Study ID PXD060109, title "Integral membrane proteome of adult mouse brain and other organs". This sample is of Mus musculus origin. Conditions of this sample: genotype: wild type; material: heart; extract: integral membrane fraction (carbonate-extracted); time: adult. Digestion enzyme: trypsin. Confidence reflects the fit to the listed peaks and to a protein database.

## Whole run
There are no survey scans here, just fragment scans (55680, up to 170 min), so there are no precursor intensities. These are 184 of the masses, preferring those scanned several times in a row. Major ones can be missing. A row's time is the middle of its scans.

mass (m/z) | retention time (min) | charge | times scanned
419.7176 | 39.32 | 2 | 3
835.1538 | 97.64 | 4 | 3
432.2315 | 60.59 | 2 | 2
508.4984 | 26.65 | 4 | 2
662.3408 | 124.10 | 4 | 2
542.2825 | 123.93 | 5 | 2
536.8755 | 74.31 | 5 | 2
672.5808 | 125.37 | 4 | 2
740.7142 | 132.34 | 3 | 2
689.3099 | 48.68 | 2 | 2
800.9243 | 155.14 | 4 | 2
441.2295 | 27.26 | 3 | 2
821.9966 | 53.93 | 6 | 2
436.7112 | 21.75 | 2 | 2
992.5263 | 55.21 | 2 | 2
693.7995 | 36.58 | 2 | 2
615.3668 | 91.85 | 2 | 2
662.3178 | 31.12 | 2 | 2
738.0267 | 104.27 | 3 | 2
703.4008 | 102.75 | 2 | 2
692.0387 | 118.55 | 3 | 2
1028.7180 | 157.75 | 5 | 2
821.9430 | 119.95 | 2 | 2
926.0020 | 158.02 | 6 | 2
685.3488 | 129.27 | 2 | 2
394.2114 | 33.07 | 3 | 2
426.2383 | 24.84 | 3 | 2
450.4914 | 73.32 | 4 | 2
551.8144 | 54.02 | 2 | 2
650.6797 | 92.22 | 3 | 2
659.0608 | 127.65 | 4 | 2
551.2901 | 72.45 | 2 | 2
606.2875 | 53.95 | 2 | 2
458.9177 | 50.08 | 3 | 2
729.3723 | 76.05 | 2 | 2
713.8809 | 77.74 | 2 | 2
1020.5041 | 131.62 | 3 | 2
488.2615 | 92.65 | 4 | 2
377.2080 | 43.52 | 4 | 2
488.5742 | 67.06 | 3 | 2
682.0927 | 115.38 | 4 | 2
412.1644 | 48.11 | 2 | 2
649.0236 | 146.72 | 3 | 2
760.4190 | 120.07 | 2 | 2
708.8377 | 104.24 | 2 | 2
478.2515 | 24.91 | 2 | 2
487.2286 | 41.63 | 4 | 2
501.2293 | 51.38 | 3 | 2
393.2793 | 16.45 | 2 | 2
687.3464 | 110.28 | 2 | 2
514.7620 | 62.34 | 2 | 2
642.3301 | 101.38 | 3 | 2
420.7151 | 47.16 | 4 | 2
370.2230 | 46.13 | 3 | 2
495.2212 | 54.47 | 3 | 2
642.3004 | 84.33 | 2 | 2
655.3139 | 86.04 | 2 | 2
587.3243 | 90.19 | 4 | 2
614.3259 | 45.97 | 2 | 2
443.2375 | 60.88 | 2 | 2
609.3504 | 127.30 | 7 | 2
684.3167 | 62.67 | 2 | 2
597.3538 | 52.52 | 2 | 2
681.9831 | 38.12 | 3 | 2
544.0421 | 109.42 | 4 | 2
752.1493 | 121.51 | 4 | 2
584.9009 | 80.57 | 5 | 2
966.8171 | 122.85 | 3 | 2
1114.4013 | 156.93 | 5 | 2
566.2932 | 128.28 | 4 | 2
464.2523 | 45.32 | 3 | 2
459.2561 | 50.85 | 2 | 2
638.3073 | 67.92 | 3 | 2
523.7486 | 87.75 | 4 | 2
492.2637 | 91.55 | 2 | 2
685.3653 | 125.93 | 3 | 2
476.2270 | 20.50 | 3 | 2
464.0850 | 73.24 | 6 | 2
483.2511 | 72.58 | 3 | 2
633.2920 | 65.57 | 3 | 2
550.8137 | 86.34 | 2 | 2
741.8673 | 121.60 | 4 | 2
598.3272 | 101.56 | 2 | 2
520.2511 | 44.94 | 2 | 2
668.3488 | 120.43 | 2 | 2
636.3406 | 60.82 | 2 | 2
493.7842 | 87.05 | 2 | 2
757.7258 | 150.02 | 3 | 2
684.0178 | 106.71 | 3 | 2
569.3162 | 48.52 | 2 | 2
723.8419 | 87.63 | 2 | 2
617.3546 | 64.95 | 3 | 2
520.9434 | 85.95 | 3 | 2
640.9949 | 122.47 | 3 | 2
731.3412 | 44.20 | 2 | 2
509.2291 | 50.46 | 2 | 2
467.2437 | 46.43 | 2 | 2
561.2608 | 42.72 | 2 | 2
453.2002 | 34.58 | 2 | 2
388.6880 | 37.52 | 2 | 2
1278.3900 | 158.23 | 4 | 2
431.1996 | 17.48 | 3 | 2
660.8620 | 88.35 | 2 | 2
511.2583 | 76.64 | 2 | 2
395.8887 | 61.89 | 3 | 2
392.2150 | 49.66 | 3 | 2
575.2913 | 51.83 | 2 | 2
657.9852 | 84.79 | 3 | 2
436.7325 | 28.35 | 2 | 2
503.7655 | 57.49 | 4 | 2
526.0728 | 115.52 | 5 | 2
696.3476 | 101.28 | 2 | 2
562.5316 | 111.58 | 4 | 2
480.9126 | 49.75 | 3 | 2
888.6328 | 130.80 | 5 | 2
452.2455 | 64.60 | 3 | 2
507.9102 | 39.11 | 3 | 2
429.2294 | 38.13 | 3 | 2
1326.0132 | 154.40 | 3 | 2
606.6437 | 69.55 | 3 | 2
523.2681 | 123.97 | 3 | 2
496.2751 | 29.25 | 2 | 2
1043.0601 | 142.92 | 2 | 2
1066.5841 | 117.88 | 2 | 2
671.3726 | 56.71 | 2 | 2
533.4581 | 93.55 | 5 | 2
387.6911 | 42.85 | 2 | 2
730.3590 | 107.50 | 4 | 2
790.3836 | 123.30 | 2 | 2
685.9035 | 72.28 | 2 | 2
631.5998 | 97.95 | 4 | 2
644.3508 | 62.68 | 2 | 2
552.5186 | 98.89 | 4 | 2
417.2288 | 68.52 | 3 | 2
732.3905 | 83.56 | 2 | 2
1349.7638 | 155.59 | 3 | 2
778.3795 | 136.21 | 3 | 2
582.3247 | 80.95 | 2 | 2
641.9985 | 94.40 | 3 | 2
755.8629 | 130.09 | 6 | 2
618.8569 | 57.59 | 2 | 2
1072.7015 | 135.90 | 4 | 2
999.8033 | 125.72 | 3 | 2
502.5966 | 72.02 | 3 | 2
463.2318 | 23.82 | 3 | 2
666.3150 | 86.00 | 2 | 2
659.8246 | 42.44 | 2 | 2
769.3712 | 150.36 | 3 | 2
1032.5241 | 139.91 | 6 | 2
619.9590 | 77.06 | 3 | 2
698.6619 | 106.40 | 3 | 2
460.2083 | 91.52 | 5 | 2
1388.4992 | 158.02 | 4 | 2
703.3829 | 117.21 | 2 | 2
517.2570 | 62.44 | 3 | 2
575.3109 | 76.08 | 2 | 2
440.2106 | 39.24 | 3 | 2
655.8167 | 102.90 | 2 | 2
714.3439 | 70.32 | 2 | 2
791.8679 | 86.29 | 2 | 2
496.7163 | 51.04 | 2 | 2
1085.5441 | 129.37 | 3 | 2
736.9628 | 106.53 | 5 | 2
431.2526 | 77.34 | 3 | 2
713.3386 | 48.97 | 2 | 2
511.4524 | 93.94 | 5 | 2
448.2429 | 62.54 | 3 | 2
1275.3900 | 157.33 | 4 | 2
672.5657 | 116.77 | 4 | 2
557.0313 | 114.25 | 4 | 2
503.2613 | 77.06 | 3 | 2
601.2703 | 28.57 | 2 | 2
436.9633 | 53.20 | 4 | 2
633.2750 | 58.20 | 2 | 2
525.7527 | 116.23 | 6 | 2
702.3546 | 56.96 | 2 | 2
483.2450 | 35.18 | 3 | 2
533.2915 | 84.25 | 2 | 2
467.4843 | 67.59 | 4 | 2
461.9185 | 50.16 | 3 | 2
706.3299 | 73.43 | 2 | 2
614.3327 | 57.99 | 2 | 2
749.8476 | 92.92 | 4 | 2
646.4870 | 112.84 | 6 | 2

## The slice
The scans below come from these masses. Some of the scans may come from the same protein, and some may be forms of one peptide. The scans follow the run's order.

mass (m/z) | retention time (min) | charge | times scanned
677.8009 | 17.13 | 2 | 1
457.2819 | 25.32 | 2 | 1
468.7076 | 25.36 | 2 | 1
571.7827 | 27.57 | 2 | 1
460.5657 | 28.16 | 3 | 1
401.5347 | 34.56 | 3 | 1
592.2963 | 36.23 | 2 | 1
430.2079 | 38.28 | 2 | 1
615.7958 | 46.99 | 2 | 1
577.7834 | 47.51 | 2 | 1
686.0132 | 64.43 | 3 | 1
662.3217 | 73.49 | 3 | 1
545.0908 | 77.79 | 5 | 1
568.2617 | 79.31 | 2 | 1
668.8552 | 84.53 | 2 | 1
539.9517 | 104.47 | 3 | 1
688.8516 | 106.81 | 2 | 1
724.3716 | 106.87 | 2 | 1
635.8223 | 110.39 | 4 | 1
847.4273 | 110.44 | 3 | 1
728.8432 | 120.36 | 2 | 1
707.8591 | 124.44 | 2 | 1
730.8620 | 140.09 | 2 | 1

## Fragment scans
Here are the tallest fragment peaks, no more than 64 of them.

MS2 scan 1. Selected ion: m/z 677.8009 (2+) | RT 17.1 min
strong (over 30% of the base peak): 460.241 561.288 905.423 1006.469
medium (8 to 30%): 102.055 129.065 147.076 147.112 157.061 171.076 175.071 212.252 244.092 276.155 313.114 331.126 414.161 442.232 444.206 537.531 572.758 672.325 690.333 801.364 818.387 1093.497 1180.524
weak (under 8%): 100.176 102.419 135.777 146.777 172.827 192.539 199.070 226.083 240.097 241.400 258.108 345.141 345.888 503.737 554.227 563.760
Fragment assignments:
| m/z | ion |
|---|---|
| 147.112 | y1 |
| 276.155 | y2 |
| 460.241 | y4 |
| 561.288 | y5 |
| 690.333 | y6 |
| 818.387 | y7 |
| 905.423 | y8 |
| 1006.469 | y9 |
| 503.737 | y9++ |
| 1093.497 | y10 |
| 1180.524 | y11 |
| 175.071 | b2 |
| 442.232 | y4-H2O |
| 672.325 | y6-H2O |
| 801.364 | y7-NH3 |
| 444.206 | y8-H2O++ |
| 157.061 | b2-H2O |
| 244.092 | b3-H2O |
| 331.126 | b4-H2O |
| 147.076 | a2 |
| 240.097 | QE-H2O internal |
| 258.108 | QE internal |
| 345.141 | SQE internal |
| 102.055 | E immonium |
Putative peptide: SSSSTSQETPSEK
Estimated confidence: 99%

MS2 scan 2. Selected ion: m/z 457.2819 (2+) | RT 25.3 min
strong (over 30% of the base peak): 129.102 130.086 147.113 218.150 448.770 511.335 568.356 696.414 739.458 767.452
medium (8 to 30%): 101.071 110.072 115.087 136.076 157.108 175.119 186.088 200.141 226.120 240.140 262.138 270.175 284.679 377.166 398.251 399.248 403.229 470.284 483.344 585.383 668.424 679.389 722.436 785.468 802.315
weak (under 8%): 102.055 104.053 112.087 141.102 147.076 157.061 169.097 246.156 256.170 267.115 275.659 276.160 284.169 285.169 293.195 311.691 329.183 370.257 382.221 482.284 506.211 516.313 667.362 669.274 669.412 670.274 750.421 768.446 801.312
Fragment assignments:
| m/z | ion |
|---|---|
| 147.113 | y1 |
| 218.150 | y2 |
| 403.229 | y4 |
| 516.313 | y5 |
| 285.169 | b2 |
| 398.251 | b3 |
| 511.335 | b4 |
| 256.170 | b4++ |
| 568.356 | b5 |
| 284.679 | b5++ |
| 696.414 | b6 |
| 767.452 | b7 |
| 129.102 | y1-H2O |
| 130.086 | y1-NH3 |
| 200.141 | y2-H2O |
| 329.183 | y3-NH3 |
| 679.389 | b6-NH3 |
| 750.421 | b7-NH3 |
| 370.257 | a3 |
| 483.344 | a4 |
| 668.424 | a6 |
| 739.458 | a7 |
| 448.770 | p-NH3++ |
| 186.088 | GQ internal |
| 101.071 | Q immonium |
| 112.087 | R-NH3 immonium |
Putative peptide: RQILGQAK
Estimated confidence: 99%

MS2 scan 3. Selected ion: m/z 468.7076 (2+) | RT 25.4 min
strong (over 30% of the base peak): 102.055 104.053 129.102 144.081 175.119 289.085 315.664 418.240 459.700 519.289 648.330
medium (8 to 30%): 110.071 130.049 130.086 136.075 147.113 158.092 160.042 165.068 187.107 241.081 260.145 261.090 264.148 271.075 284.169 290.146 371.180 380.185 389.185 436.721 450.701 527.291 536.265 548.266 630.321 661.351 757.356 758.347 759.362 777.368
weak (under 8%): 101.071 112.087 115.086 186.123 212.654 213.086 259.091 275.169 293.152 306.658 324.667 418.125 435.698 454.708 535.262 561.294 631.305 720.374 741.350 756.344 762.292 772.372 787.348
Fragment assignments:
| m/z | ion |
|---|---|
| 175.119 | y1 |
| 290.146 | y2 |
| 418.240 | y3 |
| 519.289 | y4 |
| 260.145 | y4++ |
| 648.330 | y5 |
| 324.667 | y5++ |
| 777.368 | y6 |
| 389.185 | y6++ |
| 160.042 | b1 |
| 289.085 | b2 |
| 418.125 | b3 |
| 762.292 | b6 |
| 158.092 | y1-NH3 |
| 630.321 | y5-H2O |
| 631.305 | y5-NH3 |
| 315.664 | y5-H2O++ |
| 759.362 | y6-H2O |
| 380.185 | y6-H2O++ |
| 271.075 | b2-H2O |
| 261.090 | a2 |
| 459.700 | p-H2O++ |
| 241.081 | EE-H2O internal |
| 259.091 | EE internal |
| 102.055 | E immonium |
| 104.053 | M immonium |
| 112.087 | R-NH3 immonium |
Putative peptide: (+27.99)-MEETKDR
Estimated confidence: 90%

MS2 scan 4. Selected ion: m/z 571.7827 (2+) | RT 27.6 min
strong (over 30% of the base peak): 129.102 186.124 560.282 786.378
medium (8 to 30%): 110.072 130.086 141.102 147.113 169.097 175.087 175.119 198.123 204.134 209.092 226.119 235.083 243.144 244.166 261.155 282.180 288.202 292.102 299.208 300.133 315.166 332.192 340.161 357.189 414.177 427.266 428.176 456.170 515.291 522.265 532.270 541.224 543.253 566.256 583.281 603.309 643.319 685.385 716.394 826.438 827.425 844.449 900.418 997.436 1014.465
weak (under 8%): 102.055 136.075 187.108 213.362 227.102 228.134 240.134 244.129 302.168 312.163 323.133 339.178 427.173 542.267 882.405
Fragment assignments:
| m/z | ion |
|---|---|
| 147.113 | y1 |
| 261.155 | y2 |
| 560.282 | y4 |
| 786.378 | y6 |
| 900.418 | y7 |
| 1014.465 | y8 |
| 243.144 | b2 |
| 357.189 | b3 |
| 583.281 | b5 |
| 882.405 | b7 |
| 129.102 | y1-H2O |
| 130.086 | y1-NH3 |
| 244.129 | y2-NH3 |
| 543.253 | y4-NH3 |
| 997.436 | y8-NH3 |
| 226.119 | b2-NH3 |
| 339.178 | b3-H2O |
| 340.161 | b3-NH3 |
| 566.256 | b5-NH3 |
| 414.177 | PW(+15.99)N internal |
| 102.055 | E immonium |
Putative peptide: KNNPEPW(+15.99)NK
Estimated confidence: 55%
Also possible: KNNPEP(+15.99)WNK, 20%
The fragments leave the site open.

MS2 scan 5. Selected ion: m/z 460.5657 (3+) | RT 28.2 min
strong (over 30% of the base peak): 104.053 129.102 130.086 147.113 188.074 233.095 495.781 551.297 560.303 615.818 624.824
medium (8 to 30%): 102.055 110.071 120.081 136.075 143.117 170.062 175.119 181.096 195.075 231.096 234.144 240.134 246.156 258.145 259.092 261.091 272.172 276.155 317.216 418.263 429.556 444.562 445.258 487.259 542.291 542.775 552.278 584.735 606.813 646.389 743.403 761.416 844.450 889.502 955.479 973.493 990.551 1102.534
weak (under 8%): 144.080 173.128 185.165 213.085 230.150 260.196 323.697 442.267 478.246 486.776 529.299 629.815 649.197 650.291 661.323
Fragment assignments:
| m/z | ion |
|---|---|
| 147.113 | y1 |
| 276.155 | y2 |
| 646.389 | y5 |
| 323.697 | y5++ |
| 761.416 | y6 |
| 889.502 | y7 |
| 445.258 | y7++ |
| 990.551 | y8 |
| 495.781 | y8++ |
| 560.303 | y9++ |
| 624.824 | y10++ |
| 261.091 | b2 |
| 129.102 | y1-H2O |
| 130.086 | y1-NH3 |
| 258.145 | y2-H2O |
| 743.403 | y6-H2O |
| 486.776 | y8-H2O++ |
| 551.297 | y9-H2O++ |
| 615.818 | y10-H2O++ |
| 233.095 | a2 |
| 213.085 | ET-H2O internal |
| 230.150 | TK internal |
| 231.096 | ET internal |
| 259.092 | EE internal |
| 102.055 | E immonium |
| 104.053 | M immonium |
Putative peptide: MEETKDRLTEK
Estimated confidence: 99%

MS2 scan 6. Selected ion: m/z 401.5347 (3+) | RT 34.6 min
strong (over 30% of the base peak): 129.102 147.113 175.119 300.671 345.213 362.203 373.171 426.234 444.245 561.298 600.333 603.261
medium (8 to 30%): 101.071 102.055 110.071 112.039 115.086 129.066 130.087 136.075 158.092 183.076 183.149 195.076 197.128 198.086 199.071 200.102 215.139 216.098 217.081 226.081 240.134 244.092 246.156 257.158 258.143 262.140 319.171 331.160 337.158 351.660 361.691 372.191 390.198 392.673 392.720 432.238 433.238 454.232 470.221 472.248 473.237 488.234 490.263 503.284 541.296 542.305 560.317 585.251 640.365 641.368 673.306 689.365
Fragment assignments:
| m/z | ion |
|---|---|
| 147.113 | y1 |
| 262.140 | y2 |
| 390.198 | y3 |
| 503.284 | y4 |
| 600.333 | y5 |
| 300.671 | y5++ |
| 258.143 | b2 |
| 488.234 | b4 |
| 603.261 | b5 |
| 129.102 | y1-H2O |
| 130.087 | y1-NH3 |
| 372.191 | y3-H2O |
| 373.171 | y3-NH3 |
| 240.134 | b2-H2O |
| 470.221 | b4-H2O |
| 585.251 | b5-H2O |
| 454.232 | DPLQ internal |
| 101.071 | Q immonium |
| 102.055 | E immonium |
Putative peptide: KEETDPLQDK
Estimated confidence: 99%

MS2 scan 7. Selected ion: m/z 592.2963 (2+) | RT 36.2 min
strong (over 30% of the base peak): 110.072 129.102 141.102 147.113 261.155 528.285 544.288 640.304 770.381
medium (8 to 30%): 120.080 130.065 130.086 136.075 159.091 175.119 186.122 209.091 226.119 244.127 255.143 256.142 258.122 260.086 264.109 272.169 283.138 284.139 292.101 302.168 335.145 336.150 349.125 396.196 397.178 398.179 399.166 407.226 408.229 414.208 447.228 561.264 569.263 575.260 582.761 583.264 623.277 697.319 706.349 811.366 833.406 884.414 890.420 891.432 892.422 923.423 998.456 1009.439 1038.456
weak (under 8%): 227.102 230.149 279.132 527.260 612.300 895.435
Fragment assignments:
| m/z | ion |
|---|---|
| 147.113 | y1 |
| 261.155 | y2 |
| 447.228 | y3 |
| 544.288 | y4 |
| 770.381 | y6 |
| 884.414 | y7 |
| 998.456 | y8 |
| 414.208 | b3 |
| 640.304 | b5 |
| 923.423 | b7 |
| 129.102 | y1-H2O |
| 130.086 | y1-NH3 |
| 244.127 | y2-NH3 |
| 527.260 | y4-NH3 |
| 283.138 | b2-NH3 |
| 396.196 | b3-H2O |
| 397.178 | b3-NH3 |
| 623.277 | b5-NH3 |
| 272.169 | a2 |
| 895.435 | a7 |
| 398.179 | PWN internal |
| 159.091 | W immonium |
Putative peptide: K(+57.02)NNPEPWNK
Estimated confidence: 80%
Also possible: (+57.02)-KNNPEPWNK, 10%
The fragments leave the site open.

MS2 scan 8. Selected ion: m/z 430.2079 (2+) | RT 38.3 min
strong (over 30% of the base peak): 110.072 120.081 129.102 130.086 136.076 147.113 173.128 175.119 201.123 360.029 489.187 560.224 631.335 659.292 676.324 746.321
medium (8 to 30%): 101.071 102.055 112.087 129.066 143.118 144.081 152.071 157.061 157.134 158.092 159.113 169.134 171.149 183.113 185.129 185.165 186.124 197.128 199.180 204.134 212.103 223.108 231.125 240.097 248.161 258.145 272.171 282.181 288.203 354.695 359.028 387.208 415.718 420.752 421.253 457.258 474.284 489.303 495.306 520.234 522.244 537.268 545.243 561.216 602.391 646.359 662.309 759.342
Fragment assignments: none made
Putative peptide: unknown

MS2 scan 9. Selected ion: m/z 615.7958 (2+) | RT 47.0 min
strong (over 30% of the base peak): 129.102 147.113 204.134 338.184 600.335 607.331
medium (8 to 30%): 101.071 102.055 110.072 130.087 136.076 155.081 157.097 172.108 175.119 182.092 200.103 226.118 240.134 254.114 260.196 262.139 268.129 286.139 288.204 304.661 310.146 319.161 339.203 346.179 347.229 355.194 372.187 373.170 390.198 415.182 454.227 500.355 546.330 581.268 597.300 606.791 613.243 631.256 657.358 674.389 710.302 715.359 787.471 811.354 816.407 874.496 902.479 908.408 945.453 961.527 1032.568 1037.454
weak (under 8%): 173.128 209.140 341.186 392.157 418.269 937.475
Relative to scan 6, this peptide measures about 27.99 Da heavier. Shared peaks include that scan's y1, y2, y3 and y5. Shifted by that mass: that scan's b2 to 286.139, b5 to 631.256.
Fragment assignments:
| m/z | ion |
|---|---|
| 147.113 | y1 |
| 262.139 | y2 |
| 390.198 | y3 |
| 600.335 | y5 |
| 715.359 | y6 |
| 816.407 | y7 |
| 945.453 | y8 |
| 157.097 | b1 |
| 286.139 | b2 |
| 415.182 | b3 |
| 631.256 | b5 |
| 130.087 | y1-NH3 |
| 372.187 | y3-H2O |
| 373.170 | y3-NH3 |
| 268.129 | b2-H2O |
| 613.243 | b5-H2O |
| 710.302 | b6-H2O |
| 129.102 | a1 |
| 606.791 | p-H2O++ |
| 339.203 | PLQ internal |
| 454.227 | DPLQ internal |
| 101.071 | Q immonium |
| 102.055 | E immonium |
Putative peptide: (+27.99)-KEETDPLQDK
Estimated confidence: 85%

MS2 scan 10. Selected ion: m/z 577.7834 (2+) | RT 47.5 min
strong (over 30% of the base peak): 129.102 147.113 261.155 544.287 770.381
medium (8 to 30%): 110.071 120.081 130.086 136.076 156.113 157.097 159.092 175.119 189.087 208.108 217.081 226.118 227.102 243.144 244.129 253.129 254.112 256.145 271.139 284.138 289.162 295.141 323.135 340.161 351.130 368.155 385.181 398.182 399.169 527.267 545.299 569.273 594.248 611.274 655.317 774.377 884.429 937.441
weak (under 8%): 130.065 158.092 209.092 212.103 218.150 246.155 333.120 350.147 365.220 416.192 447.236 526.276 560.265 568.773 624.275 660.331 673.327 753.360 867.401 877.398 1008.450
Fragment assignments:
| m/z | ion |
|---|---|
| 147.113 | y1 |
| 261.155 | y2 |
| 447.236 | y3 |
| 544.287 | y4 |
| 673.327 | y5 |
| 770.381 | y6 |
| 884.429 | y7 |
| 157.097 | b1 |
| 271.139 | b2 |
| 385.181 | b3 |
| 611.274 | b5 |
| 1008.450 | b8 |
| 130.086 | y1-NH3 |
| 244.129 | y2-NH3 |
| 526.276 | y4-H2O |
| 655.317 | y5-H2O |
| 753.360 | y6-NH3 |
| 867.401 | y7-NH3 |
| 253.129 | b2-H2O |
| 254.112 | b2-NH3 |
| 368.155 | b3-NH3 |
| 594.248 | b5-NH3 |
| 129.102 | a1 |
| 243.144 | a2 |
| 568.773 | p-H2O++ |
| 569.273 | p-NH3++ |
| 209.092 | PE-H2O internal |
| 212.103 | NP internal |
| 227.102 | PE internal |
| 256.145 | PW-CO internal |
| 284.138 | PW internal |
| 398.182 | PWN internal |
| 624.275 | PEPWN internal |
| 159.092 | W immonium |
Putative peptide: (+27.99)-KNNPEPWNK
Estimated confidence: 90%

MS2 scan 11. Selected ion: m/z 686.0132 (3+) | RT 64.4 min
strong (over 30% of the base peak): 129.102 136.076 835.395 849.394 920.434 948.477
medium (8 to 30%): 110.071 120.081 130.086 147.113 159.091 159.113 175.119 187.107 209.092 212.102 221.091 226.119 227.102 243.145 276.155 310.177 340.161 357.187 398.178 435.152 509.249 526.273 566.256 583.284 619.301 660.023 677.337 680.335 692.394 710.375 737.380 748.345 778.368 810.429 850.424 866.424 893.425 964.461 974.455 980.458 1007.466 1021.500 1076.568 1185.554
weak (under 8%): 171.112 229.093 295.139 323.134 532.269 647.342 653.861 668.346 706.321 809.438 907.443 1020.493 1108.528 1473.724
Fragment assignments:
| m/z | ion |
|---|---|
| 147.113 | y1 |
| 310.177 | y2 |
| 778.368 | y6 |
| 835.395 | y7 |
| 948.477 | y8 |
| 1076.568 | y9 |
| 737.380 | y12++ |
| 850.424 | y14++ |
| 907.443 | y15++ |
| 964.461 | y16++ |
| 243.145 | b2 |
| 357.187 | b3 |
| 583.284 | b5 |
| 680.335 | b6 |
| 866.424 | b7 |
| 980.458 | b8 |
| 129.102 | y1-H2O |
| 130.086 | y1-NH3 |
| 226.119 | b2-NH3 |
| 340.161 | b3-NH3 |
| 566.256 | b5-NH3 |
| 849.394 | b7-NH3 |
| 171.112 | LG internal |
| 209.092 | PE-H2O internal |
| 212.102 | NP internal |
| 227.102 | PE internal |
| 229.093 | NN internal |
| 526.273 | PWNK internal |
| 136.076 | Y immonium |
| 159.091 | W immonium |
Putative peptide: KNNPEPWNKLGPNEQYK
Estimated confidence: 99%

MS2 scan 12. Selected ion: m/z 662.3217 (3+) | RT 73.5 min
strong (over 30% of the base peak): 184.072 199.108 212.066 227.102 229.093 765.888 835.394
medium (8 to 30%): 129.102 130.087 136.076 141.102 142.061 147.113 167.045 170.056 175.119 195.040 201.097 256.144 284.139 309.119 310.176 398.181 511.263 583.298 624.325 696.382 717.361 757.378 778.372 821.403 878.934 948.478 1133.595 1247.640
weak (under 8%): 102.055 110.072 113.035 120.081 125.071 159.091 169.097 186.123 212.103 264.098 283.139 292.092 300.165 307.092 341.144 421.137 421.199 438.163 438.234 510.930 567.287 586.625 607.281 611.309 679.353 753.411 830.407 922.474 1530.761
Against scan 11, this peptide measures about 71.07 Da lighter. Recurring here: that scan's y1, y2, y6, y7 and y8.
Fragment assignments:
| m/z | ion |
|---|---|
| 147.113 | y1 |
| 310.176 | y2 |
| 438.234 | y3 |
| 284.139 | y4++ |
| 778.372 | y6 |
| 835.394 | y7 |
| 948.478 | y8 |
| 1133.595 | y9 |
| 1247.640 | y10 |
| 624.325 | y10++ |
| 717.361 | y11++ |
| 1530.761 | y12 |
| 765.888 | y12++ |
| 830.407 | y13++ |
| 878.934 | y14++ |
| 229.093 | b2 |
| 129.102 | y1-H2O |
| 130.087 | y1-NH3 |
| 757.378 | y12-NH3++ |
| 821.403 | y13-H2O++ |
| 212.066 | b2-NH3 |
| 309.119 | b3-NH3 |
| 438.163 | b4-NH3 |
| 201.097 | a2 |
| 199.108 | PE-CO internal |
| 212.103 | NP internal |
| 227.102 | PE internal |
| 300.165 | NK(+57.02) internal |
| 341.144 | NPE internal |
| 398.181 | PWN internal |
| 583.298 | PWNK(+57.02) internal |
| 696.382 | PWNK(+57.02)L internal |
| 102.055 | E immonium |
| 136.076 | Y immonium |
| 159.091 | W immonium |
Putative peptide: NNPEPWNK(+57.02)LGPNEQYK
Estimated confidence: 90%

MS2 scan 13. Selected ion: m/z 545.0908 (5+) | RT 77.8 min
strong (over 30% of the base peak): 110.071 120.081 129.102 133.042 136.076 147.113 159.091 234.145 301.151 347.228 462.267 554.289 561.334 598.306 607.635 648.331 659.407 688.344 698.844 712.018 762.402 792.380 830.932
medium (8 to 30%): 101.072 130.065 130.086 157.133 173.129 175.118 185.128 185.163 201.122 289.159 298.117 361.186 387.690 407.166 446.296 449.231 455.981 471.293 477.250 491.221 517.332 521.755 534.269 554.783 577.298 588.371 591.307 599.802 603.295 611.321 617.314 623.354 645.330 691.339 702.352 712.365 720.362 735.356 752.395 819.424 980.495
Fragment assignments:
| m/z | ion |
|---|---|
| 147.113 | y1 |
| 234.145 | y2 |
| 347.228 | y3 |
| 446.296 | y4 |
| 517.332 | y5 |
| 588.371 | y6 |
| 659.407 | y7 |
| 611.321 | y17+++ |
| 407.166 | b4 |
| 720.362 | b7 |
| 819.424 | b8 |
| 762.402 | b15++ |
| 830.932 | b16++ |
| 554.289 | b16+++ |
| 607.635 | b17+++ |
| 645.330 | b18+++ |
| 688.344 | b19+++ |
| 712.018 | b20+++ |
| 129.102 | y1-H2O |
| 130.086 | y1-NH3 |
| 591.307 | y11-NH3++ |
| 603.295 | b6-H2O |
| 702.352 | b7-H2O |
| 101.072 | Q immonium |
| 110.071 | H immonium |
| 133.042 | C(cam) immonium |
Putative peptide: (-17.03)-QGTHITVVAHSRPVGHC(+57.02)LEAAAVLSK
Estimated confidence: 99%

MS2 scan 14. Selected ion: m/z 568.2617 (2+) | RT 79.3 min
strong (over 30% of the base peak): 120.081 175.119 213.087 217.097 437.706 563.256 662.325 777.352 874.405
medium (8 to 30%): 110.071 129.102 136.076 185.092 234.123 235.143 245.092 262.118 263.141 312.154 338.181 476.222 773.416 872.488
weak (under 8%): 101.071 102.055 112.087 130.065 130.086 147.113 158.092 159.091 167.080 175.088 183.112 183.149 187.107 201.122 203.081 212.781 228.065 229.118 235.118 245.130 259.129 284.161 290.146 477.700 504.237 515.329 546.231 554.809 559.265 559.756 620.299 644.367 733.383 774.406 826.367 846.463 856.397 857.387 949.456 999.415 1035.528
Fragment assignments:
| m/z | ion |
|---|---|
| 175.119 | y1 |
| 290.146 | y2 |
| 476.222 | y3 |
| 563.256 | y4 |
| 662.325 | y5 |
| 777.352 | y6 |
| 874.405 | y7 |
| 437.706 | y7++ |
| 262.118 | b2 |
| 158.092 | y1-NH3 |
| 546.231 | y4-NH3 |
| 856.397 | y7-H2O |
| 245.092 | b2-NH3 |
| 234.123 | a2 |
| 185.092 | PD-CO internal |
| 187.107 | VS internal |
| 213.087 | PD internal |
| 312.154 | PDV internal |
| 112.087 | R-NH3 immonium |
| 120.081 | F immonium |
| 159.091 | W immonium |
Putative peptide: FNPDVSWDR
Estimated confidence: 99%

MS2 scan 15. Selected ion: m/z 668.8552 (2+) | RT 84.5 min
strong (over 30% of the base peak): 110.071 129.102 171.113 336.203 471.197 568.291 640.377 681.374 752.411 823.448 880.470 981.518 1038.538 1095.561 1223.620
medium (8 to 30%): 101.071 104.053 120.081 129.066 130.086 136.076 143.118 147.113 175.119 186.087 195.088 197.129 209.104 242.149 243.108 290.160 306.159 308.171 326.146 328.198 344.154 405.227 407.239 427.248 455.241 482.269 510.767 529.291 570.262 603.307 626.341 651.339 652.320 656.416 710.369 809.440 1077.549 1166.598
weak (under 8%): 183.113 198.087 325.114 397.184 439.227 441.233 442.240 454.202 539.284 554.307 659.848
Fragment assignments:
| m/z | ion |
|---|---|
| 175.119 | y1 |
| 306.159 | y2 |
| 405.227 | y3 |
| 568.291 | y4 |
| 681.374 | y5 |
| 752.411 | y6 |
| 823.448 | y7 |
| 880.470 | y8 |
| 981.518 | y9 |
| 1038.538 | y10 |
| 1095.561 | y11 |
| 1166.598 | y12 |
| 1223.620 | y13 |
| 171.113 | b2 |
| 242.149 | b3 |
| 510.767 | y10-H2O++ |
| 1077.549 | y11-H2O |
| 539.284 | y11-H2O++ |
| 603.307 | y13-H2O++ |
| 439.227 | b6-H2O |
| 143.118 | a2 |
| 659.848 | p-H2O++ |
| 101.071 | GA-CO internal |
| 129.066 | GA internal |
| 186.087 | GAG internal |
| 243.108 | GAGG internal |
| 104.053 | M immonium |
| 136.076 | Y immonium |
Putative peptide: IGAGGTGAALYVMR
Estimated confidence: 99%

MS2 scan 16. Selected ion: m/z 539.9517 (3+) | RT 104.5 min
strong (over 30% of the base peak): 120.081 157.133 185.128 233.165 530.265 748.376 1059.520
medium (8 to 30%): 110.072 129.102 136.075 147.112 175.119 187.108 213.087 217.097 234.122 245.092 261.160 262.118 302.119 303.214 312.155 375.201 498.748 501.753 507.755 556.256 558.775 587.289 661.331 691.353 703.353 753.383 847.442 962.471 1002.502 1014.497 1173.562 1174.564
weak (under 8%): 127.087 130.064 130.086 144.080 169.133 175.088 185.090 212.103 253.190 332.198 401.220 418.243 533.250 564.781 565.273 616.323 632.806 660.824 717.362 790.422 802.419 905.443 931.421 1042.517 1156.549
Fragment assignments:
| m/z | ion |
|---|---|
| 147.112 | y1 |
| 303.214 | y2 |
| 748.376 | y5 |
| 847.442 | y6 |
| 962.471 | y7 |
| 1059.520 | y8 |
| 530.265 | y8++ |
| 1173.562 | y9 |
| 587.289 | y9++ |
| 660.824 | y10++ |
| 717.362 | y11++ |
| 185.128 | b2 |
| 129.102 | y1-H2O |
| 130.086 | y1-NH3 |
| 1156.549 | y9-NH3 |
| 753.383 | b7-H2O |
| 157.133 | a2 |
| 185.090 | PD-CO internal |
| 187.108 | VS internal |
| 212.103 | NP internal |
| 213.087 | PD internal |
| 233.165 | LF-CO internal |
| 234.122 | FN-CO internal |
| 261.160 | LF internal |
| 262.118 | FN internal |
| 312.155 | PDV internal |
| 332.198 | ALF internal |
| 375.201 | LFN internal |
| 120.081 | F immonium |
| 1174.564 | y9 isotope |
Putative peptide: LALFNPDVSWD(+57.02)RK
Estimated confidence: 40%
Also possible: LALFNPD(+57.02)VSWDRK, 20%
The fragments leave the site open.

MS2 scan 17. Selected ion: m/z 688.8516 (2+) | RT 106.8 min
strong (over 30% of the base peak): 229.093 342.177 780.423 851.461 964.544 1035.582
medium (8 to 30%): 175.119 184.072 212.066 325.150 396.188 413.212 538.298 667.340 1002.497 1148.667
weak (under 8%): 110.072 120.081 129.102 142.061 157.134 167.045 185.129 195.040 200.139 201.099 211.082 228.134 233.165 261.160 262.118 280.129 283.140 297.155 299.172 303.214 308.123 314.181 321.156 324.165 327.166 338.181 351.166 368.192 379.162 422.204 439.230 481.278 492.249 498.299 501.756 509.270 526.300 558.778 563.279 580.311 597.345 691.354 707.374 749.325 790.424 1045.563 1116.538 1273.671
Fragment assignments:
| m/z | ion |
|---|---|
| 303.214 | y2 |
| 691.354 | y5 |
| 790.424 | y6 |
| 1002.497 | y8 |
| 501.756 | y8++ |
| 1116.538 | y9 |
| 558.778 | y9++ |
| 261.160 | b2 |
| 129.102 | y1-H2O |
| 233.165 | a2 |
| 120.081 | F immonium |
Putative peptide: LFNPDVSWDRK
Estimated confidence: 50%

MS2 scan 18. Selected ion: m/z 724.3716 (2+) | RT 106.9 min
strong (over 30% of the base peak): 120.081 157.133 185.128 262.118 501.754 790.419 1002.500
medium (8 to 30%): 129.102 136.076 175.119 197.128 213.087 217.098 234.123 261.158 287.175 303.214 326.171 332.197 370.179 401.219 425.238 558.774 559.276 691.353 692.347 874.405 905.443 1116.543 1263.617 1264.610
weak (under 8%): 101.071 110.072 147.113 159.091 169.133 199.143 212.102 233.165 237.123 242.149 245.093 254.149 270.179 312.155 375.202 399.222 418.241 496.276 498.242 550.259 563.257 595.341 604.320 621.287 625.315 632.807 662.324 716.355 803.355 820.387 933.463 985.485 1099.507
Fragment assignments:
| m/z | ion |
|---|---|
| 147.113 | y1 |
| 303.214 | y2 |
| 418.241 | y3 |
| 604.320 | y4 |
| 691.353 | y5 |
| 790.419 | y6 |
| 905.443 | y7 |
| 1002.500 | y8 |
| 501.754 | y8++ |
| 1116.543 | y9 |
| 558.774 | y9++ |
| 1263.617 | y10 |
| 185.128 | b2 |
| 332.197 | b3 |
| 129.102 | y1-H2O |
| 1099.507 | y9-NH3 |
| 550.259 | y9-NH3++ |
| 157.133 | a2 |
| 212.102 | NP internal |
| 213.087 | PD internal |
| 233.165 | LF-CO internal |
| 234.123 | FN-CO internal |
| 261.158 | LF internal |
| 262.118 | FN internal |
| 312.155 | PDV internal |
| 375.202 | LFN internal |
| 120.081 | F immonium |
| 159.091 | W immonium |
| 559.276 | y9++ isotope |
| 1264.610 | y10 isotope |
Putative peptide: ALFNPDVSWDRK
Estimated confidence: 99%

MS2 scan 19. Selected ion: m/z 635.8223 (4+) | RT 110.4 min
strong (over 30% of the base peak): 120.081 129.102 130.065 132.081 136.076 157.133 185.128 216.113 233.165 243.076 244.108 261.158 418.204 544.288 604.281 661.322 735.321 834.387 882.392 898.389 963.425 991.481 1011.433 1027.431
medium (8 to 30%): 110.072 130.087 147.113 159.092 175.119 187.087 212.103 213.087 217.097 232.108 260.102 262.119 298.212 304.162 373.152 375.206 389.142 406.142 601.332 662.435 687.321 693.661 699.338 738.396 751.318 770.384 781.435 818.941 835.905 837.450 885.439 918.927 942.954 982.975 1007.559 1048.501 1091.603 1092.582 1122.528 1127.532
Relative to scan 10, the neutral mass is about 1385.71 Da heavier. The peaks in common include scan 10's y1, y2, y4 and y6.
Fragment assignments:
| m/z | ion |
|---|---|
| 147.113 | y1 |
| 261.158 | y2 |
| 544.288 | y4 |
| 770.384 | y6 |
| 835.905 | y13++ |
| 885.439 | y14++ |
| 942.954 | y15++ |
| 991.481 | y16++ |
| 661.322 | y16+++ |
| 1048.501 | y17++ |
| 185.128 | b2 |
| 298.212 | b3 |
| 129.102 | y1-H2O |
| 130.087 | y1-NH3 |
| 157.133 | a2 |
| 389.142 | SWD internal |
| 120.081 | F immonium |
| 159.092 | W immonium |
Putative peptide: LALFNPDVSWDRKNNPEPWNK
Estimated confidence: 99%
Further peaks fit a co-eluting peptide: GWEFM(+15.99)WNER [z=2] - y1 175.119, b2 244.108, y2 304.162, b3 373.152, y3 418.204, y4 604.281, y5 751.318, y6 898.389, y7 1027.431

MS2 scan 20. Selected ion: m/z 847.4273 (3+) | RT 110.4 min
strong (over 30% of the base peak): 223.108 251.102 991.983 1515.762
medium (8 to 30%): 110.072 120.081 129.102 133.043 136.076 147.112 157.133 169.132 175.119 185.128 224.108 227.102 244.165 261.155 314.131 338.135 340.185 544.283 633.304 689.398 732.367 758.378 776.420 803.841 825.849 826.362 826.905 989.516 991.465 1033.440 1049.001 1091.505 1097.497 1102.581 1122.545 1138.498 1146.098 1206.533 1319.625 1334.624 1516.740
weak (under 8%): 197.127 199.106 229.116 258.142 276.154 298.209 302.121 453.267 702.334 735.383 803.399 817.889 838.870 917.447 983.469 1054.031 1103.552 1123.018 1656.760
The same neutral mass as scan 19, at another charge and at about the same time. Shared peaks include scan 19's b2, b3, y1, y2, y4 and y16++.
Fragment assignments:
| m/z | ion |
|---|---|
| 147.112 | y1 |
| 261.155 | y2 |
| 544.283 | y4 |
| 991.465 | y16++ |
| 185.128 | b2 |
| 298.209 | b3 |
| 129.102 | y1-H2O |
| 826.905 | y13-H2O++ |
| 157.133 | a2 |
| 120.081 | F immonium |
Putative peptide: LALFNPDVSWDRKNNPEPWNK
Estimated confidence: 90%

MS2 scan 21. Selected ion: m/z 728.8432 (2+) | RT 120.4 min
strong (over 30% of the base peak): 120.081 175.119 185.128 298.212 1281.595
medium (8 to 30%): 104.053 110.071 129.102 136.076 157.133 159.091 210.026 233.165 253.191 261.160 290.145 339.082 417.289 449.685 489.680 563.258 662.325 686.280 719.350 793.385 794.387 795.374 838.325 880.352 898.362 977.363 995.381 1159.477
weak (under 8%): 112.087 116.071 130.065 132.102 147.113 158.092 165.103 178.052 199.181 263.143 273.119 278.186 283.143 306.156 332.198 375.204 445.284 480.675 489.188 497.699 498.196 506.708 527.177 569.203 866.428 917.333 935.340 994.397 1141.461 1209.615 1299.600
Relative to scan 14, this peptide measures about 321.16 Da heavier. Recurring here: that scan's y1, y2, y4 and y5.
Fragment assignments:
| m/z | ion |
|---|---|
| 175.119 | y1 |
| 290.145 | y2 |
| 563.258 | y4 |
| 662.325 | y5 |
| 898.362 | y7 |
| 449.685 | y7++ |
| 506.708 | y8++ |
| 1159.477 | y9 |
| 185.128 | b2 |
| 298.212 | b3 |
| 445.284 | b4 |
| 158.092 | y1-NH3 |
| 273.119 | y2-NH3 |
| 880.352 | y7-H2O |
| 994.397 | y8-H2O |
| 995.381 | y8-NH3 |
| 497.699 | y8-H2O++ |
| 498.196 | y8-NH3++ |
| 1141.461 | y9-H2O |
| 157.133 | a2 |
| 417.289 | a4 |
| 233.165 | LF-CO internal |
| 261.160 | LF internal |
| 332.198 | ALF internal |
| 375.204 | LFN internal |
| 112.087 | R-NH3 immonium |
| 120.081 | F immonium |
| 159.091 | W immonium |
Putative peptide: LALFNPDVSWDR with an aluminium ion in place of three protons (+23.958 Da); the site is not settled
Estimated confidence: 90%

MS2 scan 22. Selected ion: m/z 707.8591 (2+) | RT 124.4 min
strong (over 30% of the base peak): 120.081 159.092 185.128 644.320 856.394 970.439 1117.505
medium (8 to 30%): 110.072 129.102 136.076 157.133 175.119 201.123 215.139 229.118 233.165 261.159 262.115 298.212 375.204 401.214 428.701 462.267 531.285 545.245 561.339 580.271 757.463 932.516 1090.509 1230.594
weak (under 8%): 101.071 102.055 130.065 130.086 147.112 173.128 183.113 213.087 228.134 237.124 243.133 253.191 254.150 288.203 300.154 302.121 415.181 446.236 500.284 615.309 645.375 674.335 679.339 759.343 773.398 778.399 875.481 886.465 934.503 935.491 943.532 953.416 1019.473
Compared with scan 21, this peptide measures about 41.97 Da lighter. Shared peaks include scan 21's b2, b3 and y1. Shifted by that mass, divided by the ion's charge: that scan's y7 to 856.394, y7++ to 428.701, y9 to 1117.505.
Fragment assignments:
| m/z | ion |
|---|---|
| 175.119 | y1 |
| 545.245 | y4 |
| 644.320 | y5 |
| 759.343 | y6 |
| 856.394 | y7 |
| 428.701 | y7++ |
| 970.439 | y8 |
| 1117.505 | y9 |
| 1230.594 | y10 |
| 185.128 | b2 |
| 298.212 | b3 |
| 953.416 | y8-NH3 |
| 157.133 | a2 |
| 213.087 | PD internal |
| 233.165 | LF-CO internal |
| 261.159 | LF internal |
| 375.204 | LFN internal |
| 446.236 | ALFN internal |
| 120.081 | F immonium |
| 159.092 | W immonium |
Putative peptide: LALFNPDVSWD(-18.01)R
Estimated confidence: 60%
Also possible: LALFNPDVS(-18.01)WDR, 25%
The fragments leave the site open.

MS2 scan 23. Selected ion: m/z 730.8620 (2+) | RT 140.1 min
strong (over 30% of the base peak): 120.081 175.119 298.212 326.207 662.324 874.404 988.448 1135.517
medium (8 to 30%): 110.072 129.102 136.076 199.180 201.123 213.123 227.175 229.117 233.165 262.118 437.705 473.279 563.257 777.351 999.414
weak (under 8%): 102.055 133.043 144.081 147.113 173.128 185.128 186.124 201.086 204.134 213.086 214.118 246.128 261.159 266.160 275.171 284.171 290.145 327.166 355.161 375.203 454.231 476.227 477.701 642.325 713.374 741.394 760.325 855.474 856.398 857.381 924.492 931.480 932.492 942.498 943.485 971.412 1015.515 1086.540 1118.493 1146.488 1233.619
Against scan 21, the neutral mass is about 4.04 Da heavier. Recurring here: scan 21's y1, y2, y4 and y5.
Fragment assignments:
| m/z | ion |
|---|---|
| 175.119 | y1 |
| 290.145 | y2 |
| 476.227 | y3 |
| 563.257 | y4 |
| 662.324 | y5 |
| 777.351 | y6 |
| 874.404 | y7 |
| 437.705 | y7++ |
| 988.448 | y8 |
| 1135.517 | y9 |
| 213.123 | b2 |
| 326.207 | b3 |
| 473.279 | b4 |
| 760.325 | y6-NH3 |
| 856.398 | y7-H2O |
| 857.381 | y7-NH3 |
| 971.412 | y8-NH3 |
| 1118.493 | y9-NH3 |
| 185.128 | a2 |
| 298.212 | a3 |
| 213.086 | PD internal |
| 233.165 | LF-CO internal |
| 261.159 | LF internal |
| 262.118 | FN internal |
| 375.203 | LFN internal |
| 120.081 | F immonium |
Putative peptide: (+27.99)-LALFNPDVSWDR
Estimated confidence: 90%

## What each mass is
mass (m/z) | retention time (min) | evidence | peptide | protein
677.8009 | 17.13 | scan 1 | SSSSTSQETPSEK | Fam210a
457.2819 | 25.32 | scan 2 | RQILGQAK | Ndufa4
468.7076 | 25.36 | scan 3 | (+27.99)-MEETKDR | Fam210a
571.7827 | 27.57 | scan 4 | KNNPEPW(+15.99)NK (uncertain) | Ndufa4, if the peptide is right
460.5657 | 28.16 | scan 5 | MEETKDRLTEK | Fam210a
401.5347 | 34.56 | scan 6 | KEETDPLQDK | Fam210a
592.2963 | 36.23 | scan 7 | K(+57.02)NNPEPWNK (site uncertain) | Ndufa4
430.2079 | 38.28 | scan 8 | unassigned | -
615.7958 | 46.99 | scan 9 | (+27.99)-KEETDPLQDK | Fam210a
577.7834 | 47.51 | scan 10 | (+27.99)-KNNPEPWNK | Ndufa4
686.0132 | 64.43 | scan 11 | KNNPEPWNKLGPNEQYK | Ndufa4
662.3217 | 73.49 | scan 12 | NNPEPWNK(+57.02)LGPNEQYK | Ndufa4
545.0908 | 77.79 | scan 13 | (-17.03)-QGTHITVVAHSRPVGHC(+57.02)LEAAAVLSK | Pdhb
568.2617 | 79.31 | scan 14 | FNPDVSWDR | Ndufa4
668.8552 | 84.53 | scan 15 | IGAGGTGAALYVMR | Ndufa4
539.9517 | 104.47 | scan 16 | LALFNPDVSWD(+57.02)RK (only a guess) | Ndufa4, if the peptide is right
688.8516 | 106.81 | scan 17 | LFNPDVSWDRK (uncertain) | Ndufa4, if the peptide is right
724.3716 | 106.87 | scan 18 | ALFNPDVSWDRK | Ndufa4
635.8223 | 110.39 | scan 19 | LALFNPDVSWDRKNNPEPWNK | Ndufa4
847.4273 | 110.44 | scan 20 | LALFNPDVSWDRKNNPEPWNK | Ndufa4
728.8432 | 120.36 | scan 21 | LALFNPDVSWDR and an aluminium ion in place of three protons (+23.958 Da), position not fixed by the fragments | Ndufa4
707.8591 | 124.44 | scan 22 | LALFNPDVSWD(-18.01)R (site uncertain) | Ndufa4
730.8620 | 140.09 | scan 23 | (+27.99)-LALFNPDVSWDR | Ndufa4

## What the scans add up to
- Scans 1, 3, 5, 6 and 9: 4 peptides of Protein FAM210A (Fam210a, Q8BGY7). These scans cover residues 97-119 and 248-258 of its 273 residues.
- Scans 2, 7, 10, 11, 12, 14, 15, 18, 19, 20, 21, 22 and 23: 9 peptides of Cytochrome c oxidase subunit NDUFA4 (Ndufa4, Q62425). These scans cover residues 3-10 and 22-64 of its 82 residues. Scans 4, 16 and 17 may belong here too.